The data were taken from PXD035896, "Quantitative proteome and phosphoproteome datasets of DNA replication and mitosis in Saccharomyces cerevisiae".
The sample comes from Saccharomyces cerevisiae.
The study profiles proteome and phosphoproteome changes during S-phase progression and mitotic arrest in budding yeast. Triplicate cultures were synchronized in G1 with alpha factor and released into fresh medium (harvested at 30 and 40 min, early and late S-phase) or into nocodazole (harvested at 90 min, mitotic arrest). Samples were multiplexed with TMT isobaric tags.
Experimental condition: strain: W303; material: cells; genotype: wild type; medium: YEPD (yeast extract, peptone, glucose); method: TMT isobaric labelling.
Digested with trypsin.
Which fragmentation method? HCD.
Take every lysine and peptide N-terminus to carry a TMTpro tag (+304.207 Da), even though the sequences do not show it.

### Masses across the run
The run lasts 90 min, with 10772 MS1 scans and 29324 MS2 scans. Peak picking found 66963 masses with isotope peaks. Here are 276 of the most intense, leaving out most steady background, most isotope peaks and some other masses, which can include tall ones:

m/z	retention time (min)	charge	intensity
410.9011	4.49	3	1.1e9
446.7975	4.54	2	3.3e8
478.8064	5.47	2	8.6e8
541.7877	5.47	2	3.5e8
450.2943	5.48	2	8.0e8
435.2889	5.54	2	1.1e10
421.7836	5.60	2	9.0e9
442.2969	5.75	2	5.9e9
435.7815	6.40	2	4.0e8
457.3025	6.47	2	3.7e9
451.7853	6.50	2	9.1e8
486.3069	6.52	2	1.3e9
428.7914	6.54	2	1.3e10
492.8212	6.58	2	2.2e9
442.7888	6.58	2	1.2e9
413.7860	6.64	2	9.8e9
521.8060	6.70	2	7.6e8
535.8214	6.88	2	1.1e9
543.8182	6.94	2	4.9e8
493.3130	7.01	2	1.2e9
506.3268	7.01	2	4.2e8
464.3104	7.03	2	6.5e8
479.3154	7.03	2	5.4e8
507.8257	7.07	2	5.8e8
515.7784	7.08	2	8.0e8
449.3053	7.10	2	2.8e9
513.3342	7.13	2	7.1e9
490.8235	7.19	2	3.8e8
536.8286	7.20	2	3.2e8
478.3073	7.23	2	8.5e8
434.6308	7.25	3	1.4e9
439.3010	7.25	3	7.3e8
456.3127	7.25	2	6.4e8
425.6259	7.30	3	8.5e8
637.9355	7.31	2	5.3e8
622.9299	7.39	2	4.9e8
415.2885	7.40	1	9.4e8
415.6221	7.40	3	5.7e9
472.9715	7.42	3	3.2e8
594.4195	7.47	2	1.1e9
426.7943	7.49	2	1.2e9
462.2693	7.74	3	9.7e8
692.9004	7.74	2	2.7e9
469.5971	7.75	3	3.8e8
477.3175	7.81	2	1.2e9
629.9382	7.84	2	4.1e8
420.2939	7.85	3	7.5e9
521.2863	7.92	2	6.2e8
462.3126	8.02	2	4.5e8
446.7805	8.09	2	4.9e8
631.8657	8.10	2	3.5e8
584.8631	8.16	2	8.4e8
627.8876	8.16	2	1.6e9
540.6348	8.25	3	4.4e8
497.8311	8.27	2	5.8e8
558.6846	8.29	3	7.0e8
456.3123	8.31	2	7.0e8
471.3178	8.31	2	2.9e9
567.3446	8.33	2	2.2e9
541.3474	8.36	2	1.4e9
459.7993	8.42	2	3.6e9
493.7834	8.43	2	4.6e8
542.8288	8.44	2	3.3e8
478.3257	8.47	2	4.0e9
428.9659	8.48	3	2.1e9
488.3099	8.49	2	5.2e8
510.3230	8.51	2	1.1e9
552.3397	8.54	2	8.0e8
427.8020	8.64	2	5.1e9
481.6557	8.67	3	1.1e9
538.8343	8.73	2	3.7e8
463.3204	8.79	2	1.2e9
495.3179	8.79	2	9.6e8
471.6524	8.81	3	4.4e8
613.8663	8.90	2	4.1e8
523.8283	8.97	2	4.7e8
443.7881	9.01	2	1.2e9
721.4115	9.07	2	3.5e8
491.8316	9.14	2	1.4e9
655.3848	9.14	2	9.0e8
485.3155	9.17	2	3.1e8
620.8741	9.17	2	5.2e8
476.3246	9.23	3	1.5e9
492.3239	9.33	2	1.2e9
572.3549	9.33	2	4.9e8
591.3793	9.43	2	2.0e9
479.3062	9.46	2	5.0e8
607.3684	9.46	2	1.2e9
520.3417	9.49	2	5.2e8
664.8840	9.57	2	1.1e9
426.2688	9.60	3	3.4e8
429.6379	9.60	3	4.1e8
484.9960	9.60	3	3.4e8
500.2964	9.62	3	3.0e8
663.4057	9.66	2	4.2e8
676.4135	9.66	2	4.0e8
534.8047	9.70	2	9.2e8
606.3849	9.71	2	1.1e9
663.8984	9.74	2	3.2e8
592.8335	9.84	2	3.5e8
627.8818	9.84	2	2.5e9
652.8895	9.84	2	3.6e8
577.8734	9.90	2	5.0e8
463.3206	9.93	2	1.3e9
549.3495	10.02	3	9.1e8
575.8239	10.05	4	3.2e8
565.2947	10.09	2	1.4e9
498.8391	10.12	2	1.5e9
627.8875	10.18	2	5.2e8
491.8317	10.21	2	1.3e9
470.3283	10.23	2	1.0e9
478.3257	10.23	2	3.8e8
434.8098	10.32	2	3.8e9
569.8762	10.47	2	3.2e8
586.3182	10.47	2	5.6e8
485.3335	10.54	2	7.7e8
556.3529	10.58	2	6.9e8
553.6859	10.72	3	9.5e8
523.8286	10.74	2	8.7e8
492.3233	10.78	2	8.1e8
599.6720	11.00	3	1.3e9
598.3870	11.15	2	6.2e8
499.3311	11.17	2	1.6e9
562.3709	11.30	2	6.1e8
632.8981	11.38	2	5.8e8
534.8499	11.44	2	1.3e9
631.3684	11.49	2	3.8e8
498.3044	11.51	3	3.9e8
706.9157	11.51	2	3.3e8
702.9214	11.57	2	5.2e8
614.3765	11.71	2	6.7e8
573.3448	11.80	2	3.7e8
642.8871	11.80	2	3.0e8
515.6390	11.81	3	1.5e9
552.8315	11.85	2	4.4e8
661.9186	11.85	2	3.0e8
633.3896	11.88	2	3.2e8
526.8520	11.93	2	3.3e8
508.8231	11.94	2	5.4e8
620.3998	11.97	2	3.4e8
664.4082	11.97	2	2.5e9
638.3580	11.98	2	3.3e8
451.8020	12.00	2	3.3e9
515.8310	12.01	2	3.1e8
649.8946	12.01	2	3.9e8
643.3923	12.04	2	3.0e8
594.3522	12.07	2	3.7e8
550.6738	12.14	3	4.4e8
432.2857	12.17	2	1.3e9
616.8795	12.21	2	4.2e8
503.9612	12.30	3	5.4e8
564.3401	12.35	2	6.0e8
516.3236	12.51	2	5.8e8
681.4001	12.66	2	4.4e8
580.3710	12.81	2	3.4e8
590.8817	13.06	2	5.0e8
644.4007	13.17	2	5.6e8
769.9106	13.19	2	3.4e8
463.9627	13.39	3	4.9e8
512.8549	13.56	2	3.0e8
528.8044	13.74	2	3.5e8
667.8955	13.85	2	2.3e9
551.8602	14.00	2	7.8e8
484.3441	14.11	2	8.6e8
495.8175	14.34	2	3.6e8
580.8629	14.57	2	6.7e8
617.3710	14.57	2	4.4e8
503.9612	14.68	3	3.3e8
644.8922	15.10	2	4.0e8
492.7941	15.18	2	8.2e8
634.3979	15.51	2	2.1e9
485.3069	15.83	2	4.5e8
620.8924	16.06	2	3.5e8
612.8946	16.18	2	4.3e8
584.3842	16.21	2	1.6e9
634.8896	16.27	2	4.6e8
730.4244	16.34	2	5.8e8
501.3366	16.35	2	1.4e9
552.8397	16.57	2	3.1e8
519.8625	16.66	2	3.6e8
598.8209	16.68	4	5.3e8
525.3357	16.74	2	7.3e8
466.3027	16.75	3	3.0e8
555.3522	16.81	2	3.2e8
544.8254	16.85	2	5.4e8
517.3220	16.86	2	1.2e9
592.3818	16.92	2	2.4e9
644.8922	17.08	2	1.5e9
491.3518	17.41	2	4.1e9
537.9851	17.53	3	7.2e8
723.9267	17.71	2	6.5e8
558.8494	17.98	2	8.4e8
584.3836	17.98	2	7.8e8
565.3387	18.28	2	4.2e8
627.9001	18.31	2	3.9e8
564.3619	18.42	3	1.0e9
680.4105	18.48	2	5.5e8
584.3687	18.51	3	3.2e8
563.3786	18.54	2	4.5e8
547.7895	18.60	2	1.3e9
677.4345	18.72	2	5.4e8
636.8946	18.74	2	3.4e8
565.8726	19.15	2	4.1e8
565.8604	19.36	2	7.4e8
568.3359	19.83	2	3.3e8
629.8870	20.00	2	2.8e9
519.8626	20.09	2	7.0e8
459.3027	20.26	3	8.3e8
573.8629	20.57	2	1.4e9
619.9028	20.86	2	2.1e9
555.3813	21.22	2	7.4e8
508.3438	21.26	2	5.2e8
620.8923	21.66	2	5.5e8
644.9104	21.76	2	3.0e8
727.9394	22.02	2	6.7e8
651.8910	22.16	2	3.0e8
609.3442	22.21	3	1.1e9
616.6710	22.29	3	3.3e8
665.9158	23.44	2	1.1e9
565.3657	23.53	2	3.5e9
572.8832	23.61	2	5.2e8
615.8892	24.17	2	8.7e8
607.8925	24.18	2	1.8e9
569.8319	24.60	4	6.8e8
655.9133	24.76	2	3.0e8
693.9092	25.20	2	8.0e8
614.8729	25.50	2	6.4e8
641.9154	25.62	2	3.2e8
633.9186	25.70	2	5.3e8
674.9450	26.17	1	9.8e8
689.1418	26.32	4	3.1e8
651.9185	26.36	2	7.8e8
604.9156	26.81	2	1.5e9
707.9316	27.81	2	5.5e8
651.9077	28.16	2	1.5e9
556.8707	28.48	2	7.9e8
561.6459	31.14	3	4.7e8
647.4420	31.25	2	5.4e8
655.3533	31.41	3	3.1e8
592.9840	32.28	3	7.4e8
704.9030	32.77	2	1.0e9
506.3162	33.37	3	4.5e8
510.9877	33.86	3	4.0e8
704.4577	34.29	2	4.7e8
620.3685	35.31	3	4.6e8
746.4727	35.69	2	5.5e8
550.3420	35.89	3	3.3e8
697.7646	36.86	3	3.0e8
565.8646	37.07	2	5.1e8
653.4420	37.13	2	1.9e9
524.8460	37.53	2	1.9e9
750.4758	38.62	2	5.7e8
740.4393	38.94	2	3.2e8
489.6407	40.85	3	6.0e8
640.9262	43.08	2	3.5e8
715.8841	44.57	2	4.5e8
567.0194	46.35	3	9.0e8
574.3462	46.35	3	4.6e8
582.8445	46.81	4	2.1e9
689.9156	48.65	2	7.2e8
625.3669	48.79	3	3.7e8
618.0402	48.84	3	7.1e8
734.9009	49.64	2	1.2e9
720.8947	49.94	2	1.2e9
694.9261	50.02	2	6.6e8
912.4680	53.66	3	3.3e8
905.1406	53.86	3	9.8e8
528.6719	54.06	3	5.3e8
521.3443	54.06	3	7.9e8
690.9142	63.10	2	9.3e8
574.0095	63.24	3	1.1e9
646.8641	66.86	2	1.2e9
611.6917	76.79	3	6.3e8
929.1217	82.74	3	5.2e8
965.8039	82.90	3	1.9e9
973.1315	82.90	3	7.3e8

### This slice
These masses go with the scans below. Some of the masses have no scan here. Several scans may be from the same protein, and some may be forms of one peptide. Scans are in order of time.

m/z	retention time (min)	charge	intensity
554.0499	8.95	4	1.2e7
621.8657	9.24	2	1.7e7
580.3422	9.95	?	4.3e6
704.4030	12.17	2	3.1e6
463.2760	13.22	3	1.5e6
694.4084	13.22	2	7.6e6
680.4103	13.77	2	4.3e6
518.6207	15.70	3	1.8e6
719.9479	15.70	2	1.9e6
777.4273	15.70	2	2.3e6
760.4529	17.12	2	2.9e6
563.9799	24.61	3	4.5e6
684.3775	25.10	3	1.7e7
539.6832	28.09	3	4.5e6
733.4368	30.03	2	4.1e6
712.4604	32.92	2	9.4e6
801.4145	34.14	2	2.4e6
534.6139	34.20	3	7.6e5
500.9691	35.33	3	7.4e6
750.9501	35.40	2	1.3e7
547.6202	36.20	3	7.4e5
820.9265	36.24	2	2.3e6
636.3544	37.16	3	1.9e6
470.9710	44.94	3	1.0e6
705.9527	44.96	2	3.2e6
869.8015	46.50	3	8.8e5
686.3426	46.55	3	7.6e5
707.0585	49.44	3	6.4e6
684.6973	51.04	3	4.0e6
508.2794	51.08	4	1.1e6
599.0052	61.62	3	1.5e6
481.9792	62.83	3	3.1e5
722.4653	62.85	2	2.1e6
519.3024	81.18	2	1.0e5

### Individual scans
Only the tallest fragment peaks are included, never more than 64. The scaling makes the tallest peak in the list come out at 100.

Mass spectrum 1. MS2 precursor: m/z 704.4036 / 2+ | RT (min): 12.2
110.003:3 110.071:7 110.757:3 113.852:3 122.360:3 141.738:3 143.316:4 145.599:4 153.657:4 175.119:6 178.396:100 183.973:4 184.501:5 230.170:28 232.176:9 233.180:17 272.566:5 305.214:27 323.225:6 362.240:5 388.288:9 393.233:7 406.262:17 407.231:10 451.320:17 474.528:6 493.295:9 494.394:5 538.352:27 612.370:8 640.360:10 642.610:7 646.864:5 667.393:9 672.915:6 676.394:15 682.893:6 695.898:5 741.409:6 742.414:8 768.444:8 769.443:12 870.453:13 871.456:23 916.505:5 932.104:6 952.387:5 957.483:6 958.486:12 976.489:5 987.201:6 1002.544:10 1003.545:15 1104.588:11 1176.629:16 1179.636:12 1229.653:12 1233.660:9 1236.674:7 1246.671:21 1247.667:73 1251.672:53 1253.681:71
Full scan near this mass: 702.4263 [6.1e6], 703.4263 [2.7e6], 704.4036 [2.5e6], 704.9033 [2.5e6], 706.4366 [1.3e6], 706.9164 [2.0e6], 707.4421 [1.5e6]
Peak labels:
y1: 451.320
y2: 538.352
y3: 667.393
y4: 768.444
y6: 1002.544
b1: 406.262
b2: 493.295
b3: 640.360
b4: 741.409
b5: 870.453
b6: 957.483
a3: 612.370
tag ion: 305.214
Proposed sequence: TSFTESK 0.99
Protein: Dolichyl-diphosphooligosaccharide--protein glycosyltransferase subunit WBP1 (WBP1, P33767)

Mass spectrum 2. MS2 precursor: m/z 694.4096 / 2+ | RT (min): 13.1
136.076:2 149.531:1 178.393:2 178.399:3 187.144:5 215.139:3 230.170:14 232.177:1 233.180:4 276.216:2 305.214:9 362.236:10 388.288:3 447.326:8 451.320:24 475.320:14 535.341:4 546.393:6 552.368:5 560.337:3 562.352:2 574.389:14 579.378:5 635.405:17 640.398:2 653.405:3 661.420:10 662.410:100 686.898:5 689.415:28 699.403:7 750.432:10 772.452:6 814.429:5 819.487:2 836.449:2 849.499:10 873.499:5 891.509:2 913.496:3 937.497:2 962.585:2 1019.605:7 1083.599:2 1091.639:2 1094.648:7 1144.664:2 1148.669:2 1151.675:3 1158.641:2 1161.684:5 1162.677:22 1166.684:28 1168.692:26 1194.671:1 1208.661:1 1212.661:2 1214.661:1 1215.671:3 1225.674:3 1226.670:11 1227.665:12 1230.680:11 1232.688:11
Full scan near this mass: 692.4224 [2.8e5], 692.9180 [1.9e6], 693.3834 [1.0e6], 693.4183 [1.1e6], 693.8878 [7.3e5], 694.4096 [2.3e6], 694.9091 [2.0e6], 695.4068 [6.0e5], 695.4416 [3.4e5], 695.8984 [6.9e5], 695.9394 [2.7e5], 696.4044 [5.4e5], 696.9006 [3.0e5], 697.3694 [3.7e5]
Peak labels:
y1: 451.320
y2: 552.368
y3: 699.403
y4: 814.429
y5: 913.496
b1: 362.236
b2: 475.320
b3: 574.389
b4: 689.415
b5: 836.449
b6: 937.497
y2-17: 535.341
y3-64: 635.405
y4-64: 750.432
y5-64: 849.499
y6-64: 962.585
b5-64: 772.452
b6-64: 873.499
a2: 447.326
a3: 546.393
a4: 661.420
prec-64(2+): 662.410
tag ion: 305.214
Proposed sequence: GIVDM[Oxidation]TK 0.99
Protein: Mitochondrial protein PET191 (PET191, Q02772)

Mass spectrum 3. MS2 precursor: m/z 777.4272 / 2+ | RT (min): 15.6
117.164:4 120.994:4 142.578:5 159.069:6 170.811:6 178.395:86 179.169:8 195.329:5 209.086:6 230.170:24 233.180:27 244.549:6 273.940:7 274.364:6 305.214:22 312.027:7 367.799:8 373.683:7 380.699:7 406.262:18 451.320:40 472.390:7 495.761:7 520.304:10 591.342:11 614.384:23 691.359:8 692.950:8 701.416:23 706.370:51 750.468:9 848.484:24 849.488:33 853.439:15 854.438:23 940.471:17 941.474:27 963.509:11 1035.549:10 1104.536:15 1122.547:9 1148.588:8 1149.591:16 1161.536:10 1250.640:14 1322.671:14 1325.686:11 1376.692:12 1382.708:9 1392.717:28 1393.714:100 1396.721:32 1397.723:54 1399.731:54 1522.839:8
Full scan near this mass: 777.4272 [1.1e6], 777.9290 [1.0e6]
Peak labels:
y1: 451.320
y2: 614.384
y3: 701.416
y4: 848.484
y5: 963.509
y7: 1148.588
b1: 406.262
b2: 520.304
b3: 591.342
b4: 706.370
b5: 853.439
b6: 940.471
tag ion: 305.214
Proposed sequence: TNADFSYK 0.99
Protein: Protein RFS1 (RFS1, P38234)

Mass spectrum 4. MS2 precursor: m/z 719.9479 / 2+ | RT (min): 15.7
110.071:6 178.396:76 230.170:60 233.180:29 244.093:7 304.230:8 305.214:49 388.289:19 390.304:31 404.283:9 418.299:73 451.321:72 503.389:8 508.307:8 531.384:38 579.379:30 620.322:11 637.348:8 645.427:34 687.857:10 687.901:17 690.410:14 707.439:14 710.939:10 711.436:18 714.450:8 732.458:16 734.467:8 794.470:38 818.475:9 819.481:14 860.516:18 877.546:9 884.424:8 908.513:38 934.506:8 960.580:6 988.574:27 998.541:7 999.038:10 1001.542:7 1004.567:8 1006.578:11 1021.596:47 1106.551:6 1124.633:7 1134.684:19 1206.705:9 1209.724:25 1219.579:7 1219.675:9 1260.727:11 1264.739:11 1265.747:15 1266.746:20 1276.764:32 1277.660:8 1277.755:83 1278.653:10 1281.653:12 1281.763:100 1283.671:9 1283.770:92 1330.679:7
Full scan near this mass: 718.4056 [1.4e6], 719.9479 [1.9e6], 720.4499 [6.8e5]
Peak labels:
y1: 451.321
y2: 579.379
y3: 707.439
y4: 794.470
y5: 908.513
y6: 1021.596
b1: 418.299
b2: 531.384
b3: 645.427
b4: 732.458
b5: 860.516
b6: 988.574
y3-17: 690.410
y6-17: 1004.567
b4-18: 714.450
a1: 390.304
a2: 503.389
a6: 960.580
prec-18(2+): 710.939
prec-17(2+): 711.436
tag ion: 305.214
Proposed sequence: LLNSQQK 0.99
Protein: Mitochondrial protein PET191 (PET191, Q02772)

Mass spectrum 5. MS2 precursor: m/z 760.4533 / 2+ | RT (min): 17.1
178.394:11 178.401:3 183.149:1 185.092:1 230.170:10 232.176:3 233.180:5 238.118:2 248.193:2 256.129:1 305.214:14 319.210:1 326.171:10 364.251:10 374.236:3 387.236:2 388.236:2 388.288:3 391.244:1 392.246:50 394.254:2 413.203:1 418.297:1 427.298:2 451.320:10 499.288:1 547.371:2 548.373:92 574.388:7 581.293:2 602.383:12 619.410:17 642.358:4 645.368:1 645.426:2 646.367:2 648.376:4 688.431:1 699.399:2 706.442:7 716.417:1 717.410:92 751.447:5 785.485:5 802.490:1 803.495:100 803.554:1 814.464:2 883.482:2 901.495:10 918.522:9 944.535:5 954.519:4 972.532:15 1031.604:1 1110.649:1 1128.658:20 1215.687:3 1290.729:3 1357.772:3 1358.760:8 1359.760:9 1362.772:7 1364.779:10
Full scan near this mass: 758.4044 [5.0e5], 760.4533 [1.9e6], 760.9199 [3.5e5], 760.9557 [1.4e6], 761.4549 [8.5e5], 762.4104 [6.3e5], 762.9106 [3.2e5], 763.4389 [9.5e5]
Peak labels:
y1: 451.320
y2: 548.373
y3: 619.410
y4: 706.442
y5: 803.495
y6: 918.522
y7: 1031.604
y8: 1128.658
b1: 392.246
b3: 602.383
b4: 717.410
b5: 814.464
b6: 901.495
b7: 972.532
y4-18: 688.431
y5-18: 785.485
y8-18: 1110.649
b4-18: 699.399
b6-18: 883.482
b7-18: 954.519
a1: 364.251
a3: 574.388
a7: 944.535
prec-18(2+): 751.447
int. PS: 185.092
int. PSA-18: 238.118
int. PSA: 256.129
int. PLD: 326.171
int. LDPS: 413.203
int. PLDPSA: 581.293
tag ion: 305.214
Proposed sequence: SPLDPSAPK 0.99
Protein: Protein ATP11, mitochondrial (ATP11, P32453)

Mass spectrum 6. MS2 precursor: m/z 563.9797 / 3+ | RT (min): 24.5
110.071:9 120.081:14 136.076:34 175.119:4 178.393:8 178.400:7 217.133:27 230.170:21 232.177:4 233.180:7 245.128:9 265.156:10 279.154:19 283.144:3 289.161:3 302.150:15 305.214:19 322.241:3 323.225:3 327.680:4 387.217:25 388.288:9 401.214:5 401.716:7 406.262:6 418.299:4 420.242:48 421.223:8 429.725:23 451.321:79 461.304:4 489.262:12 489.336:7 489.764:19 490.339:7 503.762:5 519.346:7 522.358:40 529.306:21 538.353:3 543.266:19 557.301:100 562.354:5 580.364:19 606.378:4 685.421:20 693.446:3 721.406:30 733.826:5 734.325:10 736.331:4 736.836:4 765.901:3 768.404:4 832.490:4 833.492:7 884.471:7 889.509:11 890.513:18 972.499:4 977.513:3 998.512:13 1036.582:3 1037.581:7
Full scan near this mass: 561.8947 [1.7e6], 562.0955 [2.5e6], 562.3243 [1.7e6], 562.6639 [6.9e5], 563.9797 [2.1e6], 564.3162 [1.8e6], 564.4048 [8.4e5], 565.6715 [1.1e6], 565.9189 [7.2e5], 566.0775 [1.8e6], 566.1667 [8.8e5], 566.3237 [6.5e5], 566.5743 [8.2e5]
Peak labels:
y1: 451.321
y2: 522.358
y3: 685.421
y4: 832.490
y5: 889.509
y6: 1036.582
b1: 420.242
b2: 557.301
b2(2+): 279.154
b3(2+): 327.680
b4(2+): 401.214
b5(2+): 429.725
a2: 529.306
int. PF-28: 217.133
int. PF: 245.128
int. PFG: 302.150
imm(H): 110.071
imm(F): 120.081
imm(Y): 136.076
tag ion: 305.214
Proposed sequence: DHPFGFYAK 0.99
Protein: SUMO-conjugating enzyme UBC9 (UBC9, P50623)

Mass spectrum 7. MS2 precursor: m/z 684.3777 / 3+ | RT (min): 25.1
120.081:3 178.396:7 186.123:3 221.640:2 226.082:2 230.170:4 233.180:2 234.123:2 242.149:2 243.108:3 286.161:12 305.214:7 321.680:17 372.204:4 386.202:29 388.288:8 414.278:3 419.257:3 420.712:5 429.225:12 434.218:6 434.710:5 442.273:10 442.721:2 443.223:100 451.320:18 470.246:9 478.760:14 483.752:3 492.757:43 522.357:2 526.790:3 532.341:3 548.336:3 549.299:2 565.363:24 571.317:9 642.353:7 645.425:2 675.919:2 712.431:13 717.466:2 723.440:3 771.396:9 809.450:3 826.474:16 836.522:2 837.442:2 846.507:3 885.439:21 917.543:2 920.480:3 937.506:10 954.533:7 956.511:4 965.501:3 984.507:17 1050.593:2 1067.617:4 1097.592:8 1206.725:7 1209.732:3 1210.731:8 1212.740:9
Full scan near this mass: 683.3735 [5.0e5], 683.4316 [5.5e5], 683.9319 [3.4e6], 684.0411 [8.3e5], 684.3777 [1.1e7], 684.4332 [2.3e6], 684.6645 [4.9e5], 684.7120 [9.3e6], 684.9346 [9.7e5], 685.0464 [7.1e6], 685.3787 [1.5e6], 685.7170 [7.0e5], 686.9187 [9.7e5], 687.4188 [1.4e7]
Peak labels:
y1: 451.320
y2: 565.363
y3: 712.431
y4: 826.474
y5: 954.533
y6: 1067.617
b1: 442.273
b1(2+): 221.640
b2: 571.317
b2(2+): 286.161
b3: 642.353
b3(2+): 321.680
b4: 771.396
b4(2+): 386.202
b5: 885.439
b5(2+): 443.223
b6: 984.507
b6(2+): 492.757
b7: 1097.592
b7(2+): 549.299
y2-17: 548.336
y4-17: 809.450
y5-17: 937.506
y6-17: 1050.593
b5-18(2+): 434.218
b5-17(2+): 434.710
b6-18(2+): 483.752
a1: 414.278
a6: 956.511
int. LQ: 242.149
int. QN: 243.108
imm(F): 120.081
tag ion: 305.214
Proposed sequence: HEAENVLQNFNK 0.99
Protein: Protein NRD1 (NRD1, P53617)

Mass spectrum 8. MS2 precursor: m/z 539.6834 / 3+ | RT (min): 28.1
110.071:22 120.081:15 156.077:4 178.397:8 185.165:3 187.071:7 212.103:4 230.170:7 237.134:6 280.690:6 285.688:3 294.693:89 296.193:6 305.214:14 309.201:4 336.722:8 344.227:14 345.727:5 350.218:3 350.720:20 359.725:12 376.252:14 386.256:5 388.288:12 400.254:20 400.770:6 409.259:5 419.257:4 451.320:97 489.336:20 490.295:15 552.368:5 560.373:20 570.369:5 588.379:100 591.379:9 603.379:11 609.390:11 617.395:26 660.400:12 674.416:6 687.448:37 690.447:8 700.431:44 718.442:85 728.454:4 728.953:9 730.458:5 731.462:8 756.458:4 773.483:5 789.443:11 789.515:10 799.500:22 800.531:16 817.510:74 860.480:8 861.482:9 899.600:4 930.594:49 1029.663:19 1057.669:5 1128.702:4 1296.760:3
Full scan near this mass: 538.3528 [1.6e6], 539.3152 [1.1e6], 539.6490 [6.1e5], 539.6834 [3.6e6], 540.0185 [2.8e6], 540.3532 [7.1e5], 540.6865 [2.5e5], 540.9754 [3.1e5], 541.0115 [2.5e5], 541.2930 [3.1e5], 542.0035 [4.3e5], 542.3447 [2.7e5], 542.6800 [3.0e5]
Peak labels:
y1: 451.320
y2: 588.379
y2(2+): 294.693
y3: 687.448
y3(2+): 344.227
y4: 800.531
y4(2+): 400.770
y5: 899.600
y7: 1057.669
y8: 1128.702
b1: 376.252
b2: 489.336
b3: 560.373
b4: 617.395
b5: 718.442
b6: 817.510
b7: 930.594
b8: 1029.663
y2-18: 570.369
b5-18: 700.431
b6-18: 799.500
a5: 690.447
a6: 789.515
int. VH: 237.134
int. LVH: 350.218
imm(H): 110.071
tag ion: 305.214
Proposed sequence: ALAGTVLVHK 0.99
Protein: Dihydroxyacetone kinase 1 (DAK1, P54838)

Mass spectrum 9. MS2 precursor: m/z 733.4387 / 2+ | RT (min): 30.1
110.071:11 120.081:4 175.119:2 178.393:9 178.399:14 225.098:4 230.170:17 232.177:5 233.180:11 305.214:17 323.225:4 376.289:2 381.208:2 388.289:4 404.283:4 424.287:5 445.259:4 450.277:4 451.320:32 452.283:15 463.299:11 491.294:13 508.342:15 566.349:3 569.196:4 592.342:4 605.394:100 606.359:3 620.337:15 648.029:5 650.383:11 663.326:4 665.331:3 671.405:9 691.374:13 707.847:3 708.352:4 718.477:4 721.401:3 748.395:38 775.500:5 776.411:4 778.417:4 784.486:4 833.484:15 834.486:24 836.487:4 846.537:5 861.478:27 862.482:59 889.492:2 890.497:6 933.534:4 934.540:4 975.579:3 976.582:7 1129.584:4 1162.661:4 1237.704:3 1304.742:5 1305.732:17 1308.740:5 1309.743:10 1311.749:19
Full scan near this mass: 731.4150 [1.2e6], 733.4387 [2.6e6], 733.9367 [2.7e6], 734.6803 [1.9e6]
Peak labels:
y1: 451.320
y2: 508.342
y3: 605.394
y4: 718.477
y5: 775.500
y6: 846.537
y7: 975.579
b1: 491.294
b2: 620.337
b3: 691.374
b4: 748.395
b5: 861.478
a1: 463.299
a2: 592.342
a5: 833.484
tag ion: 305.214
Proposed sequence: WEAGIPGK 0.99
Protein: SUMO-conjugating enzyme UBC9 (UBC9, P50623)
Likely also present: FPTPVSHNDDLYGK/3 at m/z 733.40, with b3 650.383, y3 671.405, y4 784.486, b6 933.534

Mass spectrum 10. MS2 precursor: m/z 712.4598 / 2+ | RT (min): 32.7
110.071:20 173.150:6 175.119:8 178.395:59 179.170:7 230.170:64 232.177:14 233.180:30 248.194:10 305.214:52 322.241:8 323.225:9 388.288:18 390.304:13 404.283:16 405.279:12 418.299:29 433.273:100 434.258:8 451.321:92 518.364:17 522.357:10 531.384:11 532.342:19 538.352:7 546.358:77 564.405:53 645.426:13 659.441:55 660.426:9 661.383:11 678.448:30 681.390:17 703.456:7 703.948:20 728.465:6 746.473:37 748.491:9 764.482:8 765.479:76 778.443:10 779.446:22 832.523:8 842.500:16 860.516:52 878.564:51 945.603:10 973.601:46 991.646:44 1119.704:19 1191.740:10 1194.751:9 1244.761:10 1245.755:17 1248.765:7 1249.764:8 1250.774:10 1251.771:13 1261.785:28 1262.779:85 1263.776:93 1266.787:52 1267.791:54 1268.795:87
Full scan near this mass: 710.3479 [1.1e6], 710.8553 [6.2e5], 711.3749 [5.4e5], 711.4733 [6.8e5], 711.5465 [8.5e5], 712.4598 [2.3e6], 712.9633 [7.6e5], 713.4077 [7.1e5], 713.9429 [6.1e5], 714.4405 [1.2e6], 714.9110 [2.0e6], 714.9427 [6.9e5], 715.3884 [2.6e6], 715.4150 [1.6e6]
Peak labels:
y1: 451.321
y2: 564.405
y3: 678.448
y4: 765.479
y5: 878.564
y6: 991.646
b1: 433.273
b2: 546.358
b3: 659.441
b4: 746.473
b5: 860.516
b6: 973.601
b4-18: 728.465
b5-18: 842.500
a1: 405.279
a2: 518.364
a5: 832.523
a6: 945.603
prec-18(2+): 703.456
prec-17(2+): 703.948
tag ion: 305.214
Proposed sequence: QILSNLK 0.95
Protein: Protein NRD1 (NRD1, P53617)

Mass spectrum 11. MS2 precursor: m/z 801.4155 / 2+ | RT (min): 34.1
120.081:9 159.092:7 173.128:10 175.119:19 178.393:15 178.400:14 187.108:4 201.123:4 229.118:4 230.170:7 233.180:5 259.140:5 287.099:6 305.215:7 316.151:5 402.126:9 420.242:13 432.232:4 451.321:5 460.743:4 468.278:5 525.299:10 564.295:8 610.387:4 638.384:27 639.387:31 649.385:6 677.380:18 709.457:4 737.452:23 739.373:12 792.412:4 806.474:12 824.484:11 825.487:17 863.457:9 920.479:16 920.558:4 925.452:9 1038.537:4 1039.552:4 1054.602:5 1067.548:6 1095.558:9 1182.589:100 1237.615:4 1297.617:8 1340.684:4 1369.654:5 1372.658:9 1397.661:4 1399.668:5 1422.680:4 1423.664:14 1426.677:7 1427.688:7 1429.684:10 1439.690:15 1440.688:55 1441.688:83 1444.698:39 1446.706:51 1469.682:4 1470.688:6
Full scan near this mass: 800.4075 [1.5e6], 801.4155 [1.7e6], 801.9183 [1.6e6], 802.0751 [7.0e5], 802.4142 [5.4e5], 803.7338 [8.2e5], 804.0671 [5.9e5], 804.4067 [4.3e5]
Peak labels:
y1: 175.119
y7: 739.373
y8: 925.452
y9: 1038.537
y10: 1095.558
y11: 1182.589
b1: 420.242
b3: 564.295
b4: 677.380
b5: 863.457
b6: 920.479
b7: 1067.548
y2-17: 259.140
b9-18: 1237.615
a4: 649.385
a7: 1039.552
prec-18(2+): 792.412
imm(F): 120.081
imm(W): 159.092
tag ion: 305.215
Proposed sequence: DSGLWGFSTATR 0.99
Protein: Cytochrome b-c1 complex subunit 1, mitochondrial (COR1, P07256)

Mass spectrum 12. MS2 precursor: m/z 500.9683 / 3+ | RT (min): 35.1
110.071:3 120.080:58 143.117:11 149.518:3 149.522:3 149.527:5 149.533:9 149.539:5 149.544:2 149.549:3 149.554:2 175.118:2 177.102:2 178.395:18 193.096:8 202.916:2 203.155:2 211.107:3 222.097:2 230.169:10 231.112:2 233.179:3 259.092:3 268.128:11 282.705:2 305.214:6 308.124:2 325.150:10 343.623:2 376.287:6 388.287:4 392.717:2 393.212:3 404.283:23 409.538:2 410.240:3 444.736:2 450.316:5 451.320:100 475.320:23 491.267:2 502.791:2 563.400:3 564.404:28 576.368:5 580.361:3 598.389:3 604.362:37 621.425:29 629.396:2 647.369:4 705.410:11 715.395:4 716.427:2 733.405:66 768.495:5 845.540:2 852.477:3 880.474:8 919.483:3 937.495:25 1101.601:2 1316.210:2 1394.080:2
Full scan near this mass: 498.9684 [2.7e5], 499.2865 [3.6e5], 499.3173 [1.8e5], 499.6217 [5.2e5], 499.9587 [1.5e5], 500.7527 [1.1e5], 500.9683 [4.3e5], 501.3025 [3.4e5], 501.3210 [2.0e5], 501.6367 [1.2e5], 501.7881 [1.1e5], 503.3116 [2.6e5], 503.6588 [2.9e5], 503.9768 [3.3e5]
Peak labels:
y1: 451.320
y2: 564.404
y2(2+): 282.705
y3: 621.425
y4: 768.495
b1: 404.283
b2: 475.320
b3: 604.362
b4: 733.405
b5: 880.474
b6: 937.495
b4-18: 715.395
b6-18: 919.483
a1: 376.287
a3: 576.368
a4: 705.410
a5: 852.477
int. EE: 259.092
imm(F): 120.080
tag ion: 305.214
Proposed sequence: VAEEFGIK 0.99
Protein: Glutamine synthetase (GLN1, P32288)

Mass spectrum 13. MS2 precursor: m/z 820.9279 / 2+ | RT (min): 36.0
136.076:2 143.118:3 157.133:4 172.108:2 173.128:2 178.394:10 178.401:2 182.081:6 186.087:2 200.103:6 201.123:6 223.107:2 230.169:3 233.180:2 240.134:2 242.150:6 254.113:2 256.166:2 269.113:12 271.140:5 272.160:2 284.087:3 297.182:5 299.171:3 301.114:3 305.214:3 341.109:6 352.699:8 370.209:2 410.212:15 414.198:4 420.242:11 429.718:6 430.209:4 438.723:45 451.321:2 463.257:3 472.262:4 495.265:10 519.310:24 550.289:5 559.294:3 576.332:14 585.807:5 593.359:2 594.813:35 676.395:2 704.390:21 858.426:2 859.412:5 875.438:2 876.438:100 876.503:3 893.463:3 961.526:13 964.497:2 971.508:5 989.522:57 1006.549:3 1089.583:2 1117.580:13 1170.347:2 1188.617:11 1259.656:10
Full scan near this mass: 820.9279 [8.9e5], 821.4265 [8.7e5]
Peak labels:
y1: 182.081
y2: 269.113
b1: 420.242
b2: 519.310
b3: 576.332
b4: 704.390
b6: 876.438
b7: 989.522
b8: 1117.580
b9: 1188.617
b10: 1259.656
b6-18: 858.426
b6-17: 859.412
b7-18: 971.508
a4: 676.395
a7: 961.526
a8: 1089.583
int. QA-28: 172.108
int. IS-28: 173.128
int. GQ: 186.087
int. QA: 200.103
int. IS: 201.123
int. LQ: 242.150
int. AAI: 256.166
int. QAA: 271.140
int. AIS: 272.160
int. GLQ: 299.171
int. GQD: 301.114
int. GLQA: 370.209
int. QDGL: 414.198
imm(Y): 136.076
tag ion: 305.214
Proposed sequence: DVGQDGLQAAISY 0.99
Protein: Metacaspase-1 (MCA1, Q08601)

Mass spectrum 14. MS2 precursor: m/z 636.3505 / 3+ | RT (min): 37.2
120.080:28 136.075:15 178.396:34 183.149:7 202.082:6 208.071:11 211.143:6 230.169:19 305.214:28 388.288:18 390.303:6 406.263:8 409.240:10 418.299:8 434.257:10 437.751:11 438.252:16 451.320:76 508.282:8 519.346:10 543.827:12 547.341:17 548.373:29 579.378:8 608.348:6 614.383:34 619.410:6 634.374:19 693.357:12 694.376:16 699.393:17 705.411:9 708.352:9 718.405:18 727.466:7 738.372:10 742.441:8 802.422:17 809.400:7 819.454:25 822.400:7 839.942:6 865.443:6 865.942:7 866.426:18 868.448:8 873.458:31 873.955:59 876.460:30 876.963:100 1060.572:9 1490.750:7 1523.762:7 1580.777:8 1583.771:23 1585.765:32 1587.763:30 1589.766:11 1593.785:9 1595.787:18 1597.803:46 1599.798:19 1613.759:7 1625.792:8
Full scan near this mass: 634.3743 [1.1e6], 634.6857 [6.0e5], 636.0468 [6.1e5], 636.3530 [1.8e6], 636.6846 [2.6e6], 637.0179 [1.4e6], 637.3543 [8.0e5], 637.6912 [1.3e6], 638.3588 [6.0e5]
Peak labels:
y1: 451.320
y2: 614.383
y3: 727.466
b1: 434.257
b2: 547.341
b3: 694.376
b4: 809.400
b5: 866.426
b5-64: 802.422
a1: 406.263
a2: 519.346
imm(Y): 136.075
tag ion: 305.214
Proposed sequence: ELM[Oxidation]N[Deamidated]GLSNLYK 0.98
Protein: Mitochondrial import receptor subunit TOM70 (TOM70, P07213)

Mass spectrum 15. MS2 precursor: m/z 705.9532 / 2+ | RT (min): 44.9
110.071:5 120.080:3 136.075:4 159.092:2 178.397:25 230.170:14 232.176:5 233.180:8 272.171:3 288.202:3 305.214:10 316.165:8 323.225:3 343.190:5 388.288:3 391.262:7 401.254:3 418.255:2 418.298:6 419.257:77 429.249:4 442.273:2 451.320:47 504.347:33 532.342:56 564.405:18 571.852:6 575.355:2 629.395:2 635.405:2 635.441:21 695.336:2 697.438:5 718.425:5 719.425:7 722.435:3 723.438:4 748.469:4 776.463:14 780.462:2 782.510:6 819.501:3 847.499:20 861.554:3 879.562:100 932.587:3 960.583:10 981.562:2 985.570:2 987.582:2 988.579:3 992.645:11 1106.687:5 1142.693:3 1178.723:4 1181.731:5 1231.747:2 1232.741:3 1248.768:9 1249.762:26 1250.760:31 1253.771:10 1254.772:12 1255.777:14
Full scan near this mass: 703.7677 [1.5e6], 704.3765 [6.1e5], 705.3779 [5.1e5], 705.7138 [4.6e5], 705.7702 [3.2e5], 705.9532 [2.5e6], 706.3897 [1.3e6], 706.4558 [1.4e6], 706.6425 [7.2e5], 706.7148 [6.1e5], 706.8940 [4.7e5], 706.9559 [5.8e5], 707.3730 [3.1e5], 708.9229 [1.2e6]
Peak labels:
y1: 451.320
y2: 564.405
y3: 635.441
y4: 782.510
y5: 879.562
y6: 992.645
b1: 419.257
b2: 532.342
b3: 629.395
b4: 776.463
b5: 847.499
b6: 960.583
a1: 391.262
a2: 504.347
a4: 748.469
a5: 819.501
a6: 932.587
prec-17(2+): 697.438
int. PFA: 316.165
int. IPFA: 429.249
imm(F): 120.080
tag ion: 305.214
Proposed sequence: NIPFAIK 0.99
Protein: RNA-binding protein PIN4 (PIN4, P34217)

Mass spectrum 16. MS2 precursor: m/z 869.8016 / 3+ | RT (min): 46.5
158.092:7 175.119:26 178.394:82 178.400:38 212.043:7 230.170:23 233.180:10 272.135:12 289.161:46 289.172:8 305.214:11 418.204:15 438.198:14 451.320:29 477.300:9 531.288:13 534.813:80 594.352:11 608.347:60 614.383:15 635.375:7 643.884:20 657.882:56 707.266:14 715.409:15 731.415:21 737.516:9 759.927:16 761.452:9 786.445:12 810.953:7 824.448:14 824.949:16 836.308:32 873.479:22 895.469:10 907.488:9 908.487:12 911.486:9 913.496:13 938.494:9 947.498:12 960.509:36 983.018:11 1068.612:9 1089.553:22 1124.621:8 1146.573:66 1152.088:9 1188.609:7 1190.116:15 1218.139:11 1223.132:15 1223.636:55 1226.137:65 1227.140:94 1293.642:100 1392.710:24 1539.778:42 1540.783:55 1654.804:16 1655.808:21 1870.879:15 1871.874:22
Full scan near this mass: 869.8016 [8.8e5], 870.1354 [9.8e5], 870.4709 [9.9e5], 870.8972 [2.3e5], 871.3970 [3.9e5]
Peak labels:
y1: 175.119
y2: 289.161
y3: 418.204
y4: 531.288
y6: 715.409
y7: 786.445
y8: 873.479
y9: 960.509
y10: 1089.553
y11: 1146.573
y12: 1293.642
y13: 1392.710
y14: 1539.778
y15: 1654.804
y17: 1870.879
b1: 737.516
b3(2+): 477.300
b4: 1068.612
b4(2+): 534.813
b5(2+): 608.347
b6(2+): 657.882
b7(2+): 731.415
b8(2+): 759.927
b9(2+): 824.448
b11(2+): 911.486
y1-17: 158.092
y2-17: 272.135
tag ion: 305.214
b9(2+)+i: 824.949
y14+i: 1540.783
y15+i: 1655.808
y17+i: 1871.874
Proposed sequence: KSEDFVFGESSAALLENR 0.99
Protein: Dolichyl-diphosphooligosaccharide--protein glycosyltransferase subunit WBP1 (WBP1, P33767)

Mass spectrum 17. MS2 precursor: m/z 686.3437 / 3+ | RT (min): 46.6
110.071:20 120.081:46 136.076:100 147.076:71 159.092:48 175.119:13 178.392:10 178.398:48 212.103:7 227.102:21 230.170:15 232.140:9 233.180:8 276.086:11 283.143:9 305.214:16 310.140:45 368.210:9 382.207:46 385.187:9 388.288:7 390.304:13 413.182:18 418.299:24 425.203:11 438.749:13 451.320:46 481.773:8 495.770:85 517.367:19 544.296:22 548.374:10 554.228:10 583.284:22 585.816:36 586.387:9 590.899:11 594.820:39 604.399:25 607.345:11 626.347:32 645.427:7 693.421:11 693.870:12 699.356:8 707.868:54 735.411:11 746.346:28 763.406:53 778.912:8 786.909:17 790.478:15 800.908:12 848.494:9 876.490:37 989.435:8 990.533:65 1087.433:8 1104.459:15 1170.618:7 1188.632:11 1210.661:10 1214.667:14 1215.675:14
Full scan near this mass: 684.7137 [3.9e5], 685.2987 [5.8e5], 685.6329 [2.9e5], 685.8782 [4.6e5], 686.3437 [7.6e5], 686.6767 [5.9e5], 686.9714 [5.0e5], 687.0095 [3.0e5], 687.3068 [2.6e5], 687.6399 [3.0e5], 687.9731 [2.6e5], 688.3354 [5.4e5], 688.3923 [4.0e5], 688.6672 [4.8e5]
Peak labels:
y1: 147.076
y2: 310.140
b3: 626.347
b4: 763.406
b4(2+): 382.207
b5: 876.490
b5(2+): 438.749
b6: 990.533
b6(2+): 495.770
b7(2+): 544.296
b8: 1188.632
b8(2+): 594.820
b10(2+): 707.868
b11(2+): 800.908
b8-18: 1170.618
b8-18(2+): 585.816
b10-17(2+): 699.356
a4: 735.411
a5: 848.494
int. NP: 212.103
int. PE: 227.102
int. PEW: 413.182
int. PTPE: 425.203
imm(H): 110.071
imm(F): 120.081
imm(Y): 136.076
imm(W): 159.092
tag ion: 305.214
Proposed sequence: TGYHINPTPEWFYQ 0.99
Protein: 3-hydroxyanthranilate 3,4-dioxygenase (BNA1, P47096)

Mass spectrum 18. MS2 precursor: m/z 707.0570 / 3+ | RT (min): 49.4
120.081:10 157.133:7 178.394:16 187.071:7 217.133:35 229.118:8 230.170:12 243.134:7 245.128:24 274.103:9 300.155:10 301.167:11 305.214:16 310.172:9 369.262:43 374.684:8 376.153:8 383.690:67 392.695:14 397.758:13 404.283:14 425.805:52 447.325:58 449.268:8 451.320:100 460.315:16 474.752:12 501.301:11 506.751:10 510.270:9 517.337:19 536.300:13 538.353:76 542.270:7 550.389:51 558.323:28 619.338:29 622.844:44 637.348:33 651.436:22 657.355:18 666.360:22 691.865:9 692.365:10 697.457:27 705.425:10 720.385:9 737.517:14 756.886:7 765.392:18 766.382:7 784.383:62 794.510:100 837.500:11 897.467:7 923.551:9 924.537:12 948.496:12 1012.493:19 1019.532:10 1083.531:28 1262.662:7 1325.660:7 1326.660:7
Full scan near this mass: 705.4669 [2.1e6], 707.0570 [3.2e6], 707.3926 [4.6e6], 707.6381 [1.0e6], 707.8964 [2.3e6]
Peak labels:
y1: 451.320
y2: 550.389
y3: 697.457
y4: 794.510
y4(2+): 397.758
y5: 923.551
b2: 449.268
b3: 536.300
b4: 637.348
b5: 784.383
b6: 897.467
b7: 1012.493
b8: 1083.531
b10: 1325.660
b4-18: 619.338
b5-64: 720.385
b7-64: 948.496
b8-64: 1019.532
int. IDA: 300.155
int. M[Oxidation]ID: 376.153
imm(F): 120.081
tag ion: 305.214
b10+i: 1326.660
Proposed sequence: GSSTM[Oxidation]IDALEPFVK 0.99
Protein: Dihydroxyacetone kinase 1 (DAK1, P54838)

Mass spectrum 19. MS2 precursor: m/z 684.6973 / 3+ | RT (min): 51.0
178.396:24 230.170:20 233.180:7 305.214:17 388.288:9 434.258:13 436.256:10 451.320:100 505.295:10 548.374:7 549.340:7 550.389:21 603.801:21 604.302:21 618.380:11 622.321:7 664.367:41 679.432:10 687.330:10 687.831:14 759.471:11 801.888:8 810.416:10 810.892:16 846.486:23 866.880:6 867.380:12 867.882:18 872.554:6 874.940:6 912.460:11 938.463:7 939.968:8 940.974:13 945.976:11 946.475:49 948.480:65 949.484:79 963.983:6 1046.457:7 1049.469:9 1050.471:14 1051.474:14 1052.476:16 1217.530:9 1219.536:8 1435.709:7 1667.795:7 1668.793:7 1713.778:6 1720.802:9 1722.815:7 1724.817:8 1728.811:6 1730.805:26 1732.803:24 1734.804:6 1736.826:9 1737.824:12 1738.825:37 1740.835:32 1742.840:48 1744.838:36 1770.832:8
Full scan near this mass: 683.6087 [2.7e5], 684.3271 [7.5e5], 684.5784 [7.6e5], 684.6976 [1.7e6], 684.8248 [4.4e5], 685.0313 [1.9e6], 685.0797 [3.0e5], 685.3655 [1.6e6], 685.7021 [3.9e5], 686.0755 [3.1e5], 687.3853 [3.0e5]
Peak labels:
y1: 451.320
y3: 679.432
y7(2+): 603.801
b1: 434.258
b2: 505.295
b3: 618.380
b5: 846.486
tag ion: 305.214
y7(2+)+i: 604.302
Proposed sequence: EAILDFENDVEK and a sodium ion in place of a proton (+21.982 Da), position not fixed by the fragments 0.85
Protein: 3-hydroxyanthranilate 3,4-dioxygenase (BNA1, P47096)

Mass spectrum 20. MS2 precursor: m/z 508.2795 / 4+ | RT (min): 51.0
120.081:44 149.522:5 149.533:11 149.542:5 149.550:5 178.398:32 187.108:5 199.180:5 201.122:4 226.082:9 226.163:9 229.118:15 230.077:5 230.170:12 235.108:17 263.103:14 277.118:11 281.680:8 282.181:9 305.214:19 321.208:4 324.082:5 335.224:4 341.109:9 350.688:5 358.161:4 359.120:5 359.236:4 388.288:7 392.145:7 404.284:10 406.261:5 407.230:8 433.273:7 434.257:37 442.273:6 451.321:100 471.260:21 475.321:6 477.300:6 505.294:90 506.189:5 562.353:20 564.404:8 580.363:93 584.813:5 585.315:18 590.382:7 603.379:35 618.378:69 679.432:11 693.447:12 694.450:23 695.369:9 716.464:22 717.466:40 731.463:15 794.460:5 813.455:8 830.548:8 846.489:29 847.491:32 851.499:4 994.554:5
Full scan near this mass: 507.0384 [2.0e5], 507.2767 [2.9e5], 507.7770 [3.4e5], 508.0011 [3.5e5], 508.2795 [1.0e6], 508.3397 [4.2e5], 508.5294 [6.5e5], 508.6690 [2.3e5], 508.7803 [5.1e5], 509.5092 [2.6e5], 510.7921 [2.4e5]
Compared with scan 19, this peptide measures about 21.98 Da lighter. Shared peaks include that scan's b1, b2, b3, b5, y1 and y3.
Peak labels:
y1: 451.321
y1(2+): 226.163
y2: 580.363
y3: 679.432
y4: 794.460
b1: 434.257
b2: 505.294
b3: 618.378
b4: 731.463
b5: 846.489
y2-18: 562.353
y2-18(2+): 281.680
a1: 406.261
a2: 477.300
a3: 590.382
int. LD-28: 201.122
int. LD: 229.118
int. ND: 230.077
int. DF-28: 235.108
int. DF: 263.103
int. FE: 277.118
int. END-18: 341.109
int. END: 359.120
int. DFE: 392.145
int. DFEN: 506.189
imm(F): 120.081
tag ion: 305.214
Proposed sequence: EAILDFENDVEK 0.99
Protein: 3-hydroxyanthranilate 3,4-dioxygenase (BNA1, P47096)

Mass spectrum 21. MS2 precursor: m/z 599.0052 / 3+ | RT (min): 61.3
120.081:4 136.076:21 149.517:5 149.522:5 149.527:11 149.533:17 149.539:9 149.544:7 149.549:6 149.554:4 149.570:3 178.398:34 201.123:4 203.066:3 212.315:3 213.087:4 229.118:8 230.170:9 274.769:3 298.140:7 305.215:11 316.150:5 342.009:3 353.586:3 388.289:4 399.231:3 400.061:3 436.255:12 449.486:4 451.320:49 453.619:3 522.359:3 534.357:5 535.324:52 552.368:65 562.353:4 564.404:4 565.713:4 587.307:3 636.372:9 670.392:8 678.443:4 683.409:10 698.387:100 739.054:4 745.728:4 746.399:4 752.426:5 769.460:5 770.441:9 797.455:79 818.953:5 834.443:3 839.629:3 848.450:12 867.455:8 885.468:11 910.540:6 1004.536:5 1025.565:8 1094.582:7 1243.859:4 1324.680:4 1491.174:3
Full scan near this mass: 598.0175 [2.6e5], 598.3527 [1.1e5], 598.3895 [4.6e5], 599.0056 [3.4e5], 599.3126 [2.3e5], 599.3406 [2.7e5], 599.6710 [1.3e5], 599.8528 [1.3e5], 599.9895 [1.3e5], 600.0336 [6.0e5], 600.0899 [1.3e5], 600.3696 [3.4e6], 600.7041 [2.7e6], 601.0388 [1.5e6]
Peak labels:
y1: 451.320
y2: 552.368
y3: 683.409
y4: 770.441
y5: 885.468
b1: 436.255
b2: 535.324
b3: 698.387
b4: 797.455
b5: 910.540
b6: 1025.565
y2-18: 534.357
y4-18: 752.426
y5-18: 867.455
b7-18: 1094.582
a3: 670.392
a4: 769.460
int. LD-28: 201.123
int. DS: 203.066
int. LD: 229.118
int. LDS-18: 298.140
int. LDS: 316.150
imm(Y): 136.076
tag ion: 305.215
Proposed sequence: MVYVLDSMTK 0.99
Protein: Signal recognition particle subunit SRP54 (SRP54, P20424)

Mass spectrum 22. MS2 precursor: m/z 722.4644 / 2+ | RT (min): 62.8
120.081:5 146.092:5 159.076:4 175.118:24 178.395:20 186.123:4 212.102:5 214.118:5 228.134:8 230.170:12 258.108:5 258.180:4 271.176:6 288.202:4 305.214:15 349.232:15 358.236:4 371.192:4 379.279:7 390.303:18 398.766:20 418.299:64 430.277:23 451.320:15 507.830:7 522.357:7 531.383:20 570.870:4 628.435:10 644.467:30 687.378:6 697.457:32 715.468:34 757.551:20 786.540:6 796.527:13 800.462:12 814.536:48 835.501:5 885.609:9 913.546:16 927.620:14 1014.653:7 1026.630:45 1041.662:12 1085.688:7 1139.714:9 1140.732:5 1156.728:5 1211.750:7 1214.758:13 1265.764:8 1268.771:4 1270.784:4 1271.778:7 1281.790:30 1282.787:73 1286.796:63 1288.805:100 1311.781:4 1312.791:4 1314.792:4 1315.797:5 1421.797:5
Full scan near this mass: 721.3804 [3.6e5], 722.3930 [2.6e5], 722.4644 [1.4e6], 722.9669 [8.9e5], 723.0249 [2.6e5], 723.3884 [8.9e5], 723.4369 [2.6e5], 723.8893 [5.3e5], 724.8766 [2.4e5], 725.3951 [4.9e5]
Peak labels:
y1: 175.118
y2: 288.202
y4: 430.277
y6: 687.378
y7: 800.462
y8: 913.546
y9: 1026.630
b1: 418.299
b2: 531.383
b3: 644.467
b4: 757.551
b5: 885.609
b6: 1014.653
b7: 1085.688
b8: 1156.728
y2-17: 271.176
a1: 390.303
int. LQE: 371.192
tag ion: 305.214
Proposed sequence: ILLLQEAALR 0.99
Protein: Histone acetyltransferase GCN5 (GCN5, Q03330)

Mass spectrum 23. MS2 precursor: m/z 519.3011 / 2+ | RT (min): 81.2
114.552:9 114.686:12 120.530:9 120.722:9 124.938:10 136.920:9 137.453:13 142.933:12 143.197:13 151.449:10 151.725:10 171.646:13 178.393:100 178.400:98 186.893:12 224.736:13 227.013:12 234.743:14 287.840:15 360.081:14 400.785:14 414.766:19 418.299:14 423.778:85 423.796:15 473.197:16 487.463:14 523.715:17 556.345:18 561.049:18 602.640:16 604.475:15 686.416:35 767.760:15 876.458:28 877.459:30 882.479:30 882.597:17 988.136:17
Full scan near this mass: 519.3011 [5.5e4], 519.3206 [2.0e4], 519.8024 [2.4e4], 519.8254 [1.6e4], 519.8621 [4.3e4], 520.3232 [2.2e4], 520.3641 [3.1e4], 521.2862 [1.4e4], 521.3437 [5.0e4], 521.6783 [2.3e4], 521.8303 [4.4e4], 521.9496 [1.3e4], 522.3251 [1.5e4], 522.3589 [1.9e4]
Peak labels: none
Proposed sequence: unassigned

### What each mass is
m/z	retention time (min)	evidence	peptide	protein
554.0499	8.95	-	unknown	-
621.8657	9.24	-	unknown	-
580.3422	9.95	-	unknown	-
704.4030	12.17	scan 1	TSFTESK	WBP1
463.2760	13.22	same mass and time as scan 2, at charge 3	GIVDM[Oxidation]TK	PET191
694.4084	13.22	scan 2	GIVDM[Oxidation]TK	PET191
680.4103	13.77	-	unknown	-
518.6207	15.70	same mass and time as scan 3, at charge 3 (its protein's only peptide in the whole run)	TNADFSYK	RFS1 (rests on one peptide)
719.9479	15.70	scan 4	LLNSQQK	PET191
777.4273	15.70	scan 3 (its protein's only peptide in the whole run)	TNADFSYK	RFS1 (rests on one peptide)
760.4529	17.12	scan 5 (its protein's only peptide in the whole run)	SPLDPSAPK	ATP11 (rests on one peptide)
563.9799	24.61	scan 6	DHPFGFYAK	UBC9
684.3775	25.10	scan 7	HEAENVLQNFNK	NRD1
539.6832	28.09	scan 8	ALAGTVLVHK	DAK1
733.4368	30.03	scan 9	WEAGIPGK	UBC9
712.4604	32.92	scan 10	QILSNLK	NRD1
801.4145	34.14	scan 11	DSGLWGFSTATR	COR1
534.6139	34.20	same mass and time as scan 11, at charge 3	DSGLWGFSTATR	COR1
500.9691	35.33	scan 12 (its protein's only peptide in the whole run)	VAEEFGIK	GLN1 (rests on one peptide)
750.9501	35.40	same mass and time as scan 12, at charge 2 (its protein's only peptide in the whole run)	VAEEFGIK	GLN1 (rests on one peptide)
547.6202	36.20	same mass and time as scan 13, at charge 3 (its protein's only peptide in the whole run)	DVGQDGLQAAISY	MCA1 (rests on one peptide)
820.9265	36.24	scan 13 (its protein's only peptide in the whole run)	DVGQDGLQAAISY	MCA1 (rests on one peptide)
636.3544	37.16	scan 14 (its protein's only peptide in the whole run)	ELM[Oxidation]N[Deamidated]GLSNLYK	TOM70 (rests on one peptide)
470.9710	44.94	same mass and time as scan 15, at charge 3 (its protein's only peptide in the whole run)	NIPFAIK	PIN4 (rests on one peptide)
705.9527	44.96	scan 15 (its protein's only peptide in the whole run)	NIPFAIK	PIN4 (rests on one peptide)
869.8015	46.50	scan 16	KSEDFVFGESSAALLENR	WBP1
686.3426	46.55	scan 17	TGYHINPTPEWFYQ	BNA1
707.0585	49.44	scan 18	GSSTM[Oxidation]IDALEPFVK	DAK1
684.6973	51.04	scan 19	EAILDFENDVEK with a sodium ion in place of a proton (+21.982 Da) (unlocalised)	BNA1
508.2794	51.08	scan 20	EAILDFENDVEK	BNA1
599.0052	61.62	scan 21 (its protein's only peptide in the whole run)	MVYVLDSMTK	SRP54 (rests on one peptide)
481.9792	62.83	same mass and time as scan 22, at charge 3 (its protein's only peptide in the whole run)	ILLLQEAALR	GCN5 (rests on one peptide)
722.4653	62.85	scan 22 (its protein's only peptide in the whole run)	ILLLQEAALR	GCN5 (rests on one peptide)
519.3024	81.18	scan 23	unknown	-

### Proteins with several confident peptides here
- Scans 1 and 16: 2 peptides of Dolichyl-diphosphooligosaccharide--protein glycosyltransferase subunit WBP1 (WBP1, P33767). These scans cover residues 168-185 and 197-203 of its 430 residues.
- Scans 2 and 4: 2 peptides of Mitochondrial protein PET191 (PET191, Q02772). These scans cover residues 59-65 and 101-107 of its 108 residues.
- Scans 6 and 9: 2 peptides of SUMO-conjugating enzyme UBC9 (UBC9, P50623). These scans cover residues 19-27 and 41-48 of its 157 residues.
- Scans 7 and 10: 2 peptides of Protein NRD1 (NRD1, P53617). These scans cover residues 176-182 and 385-396 of its 575 residues.
- Scans 8 and 18: 2 peptides of Dihydroxyacetone kinase 1 (DAK1, P54838). These scans cover residues 149-158 and 511-524 of its 584 residues.
- Scans 17, 19 and 20: 2 peptides of 3-hydroxyanthranilate 3,4-dioxygenase (BNA1, P47096). These scans cover residues 46-59 and 149-160 of its 177 residues.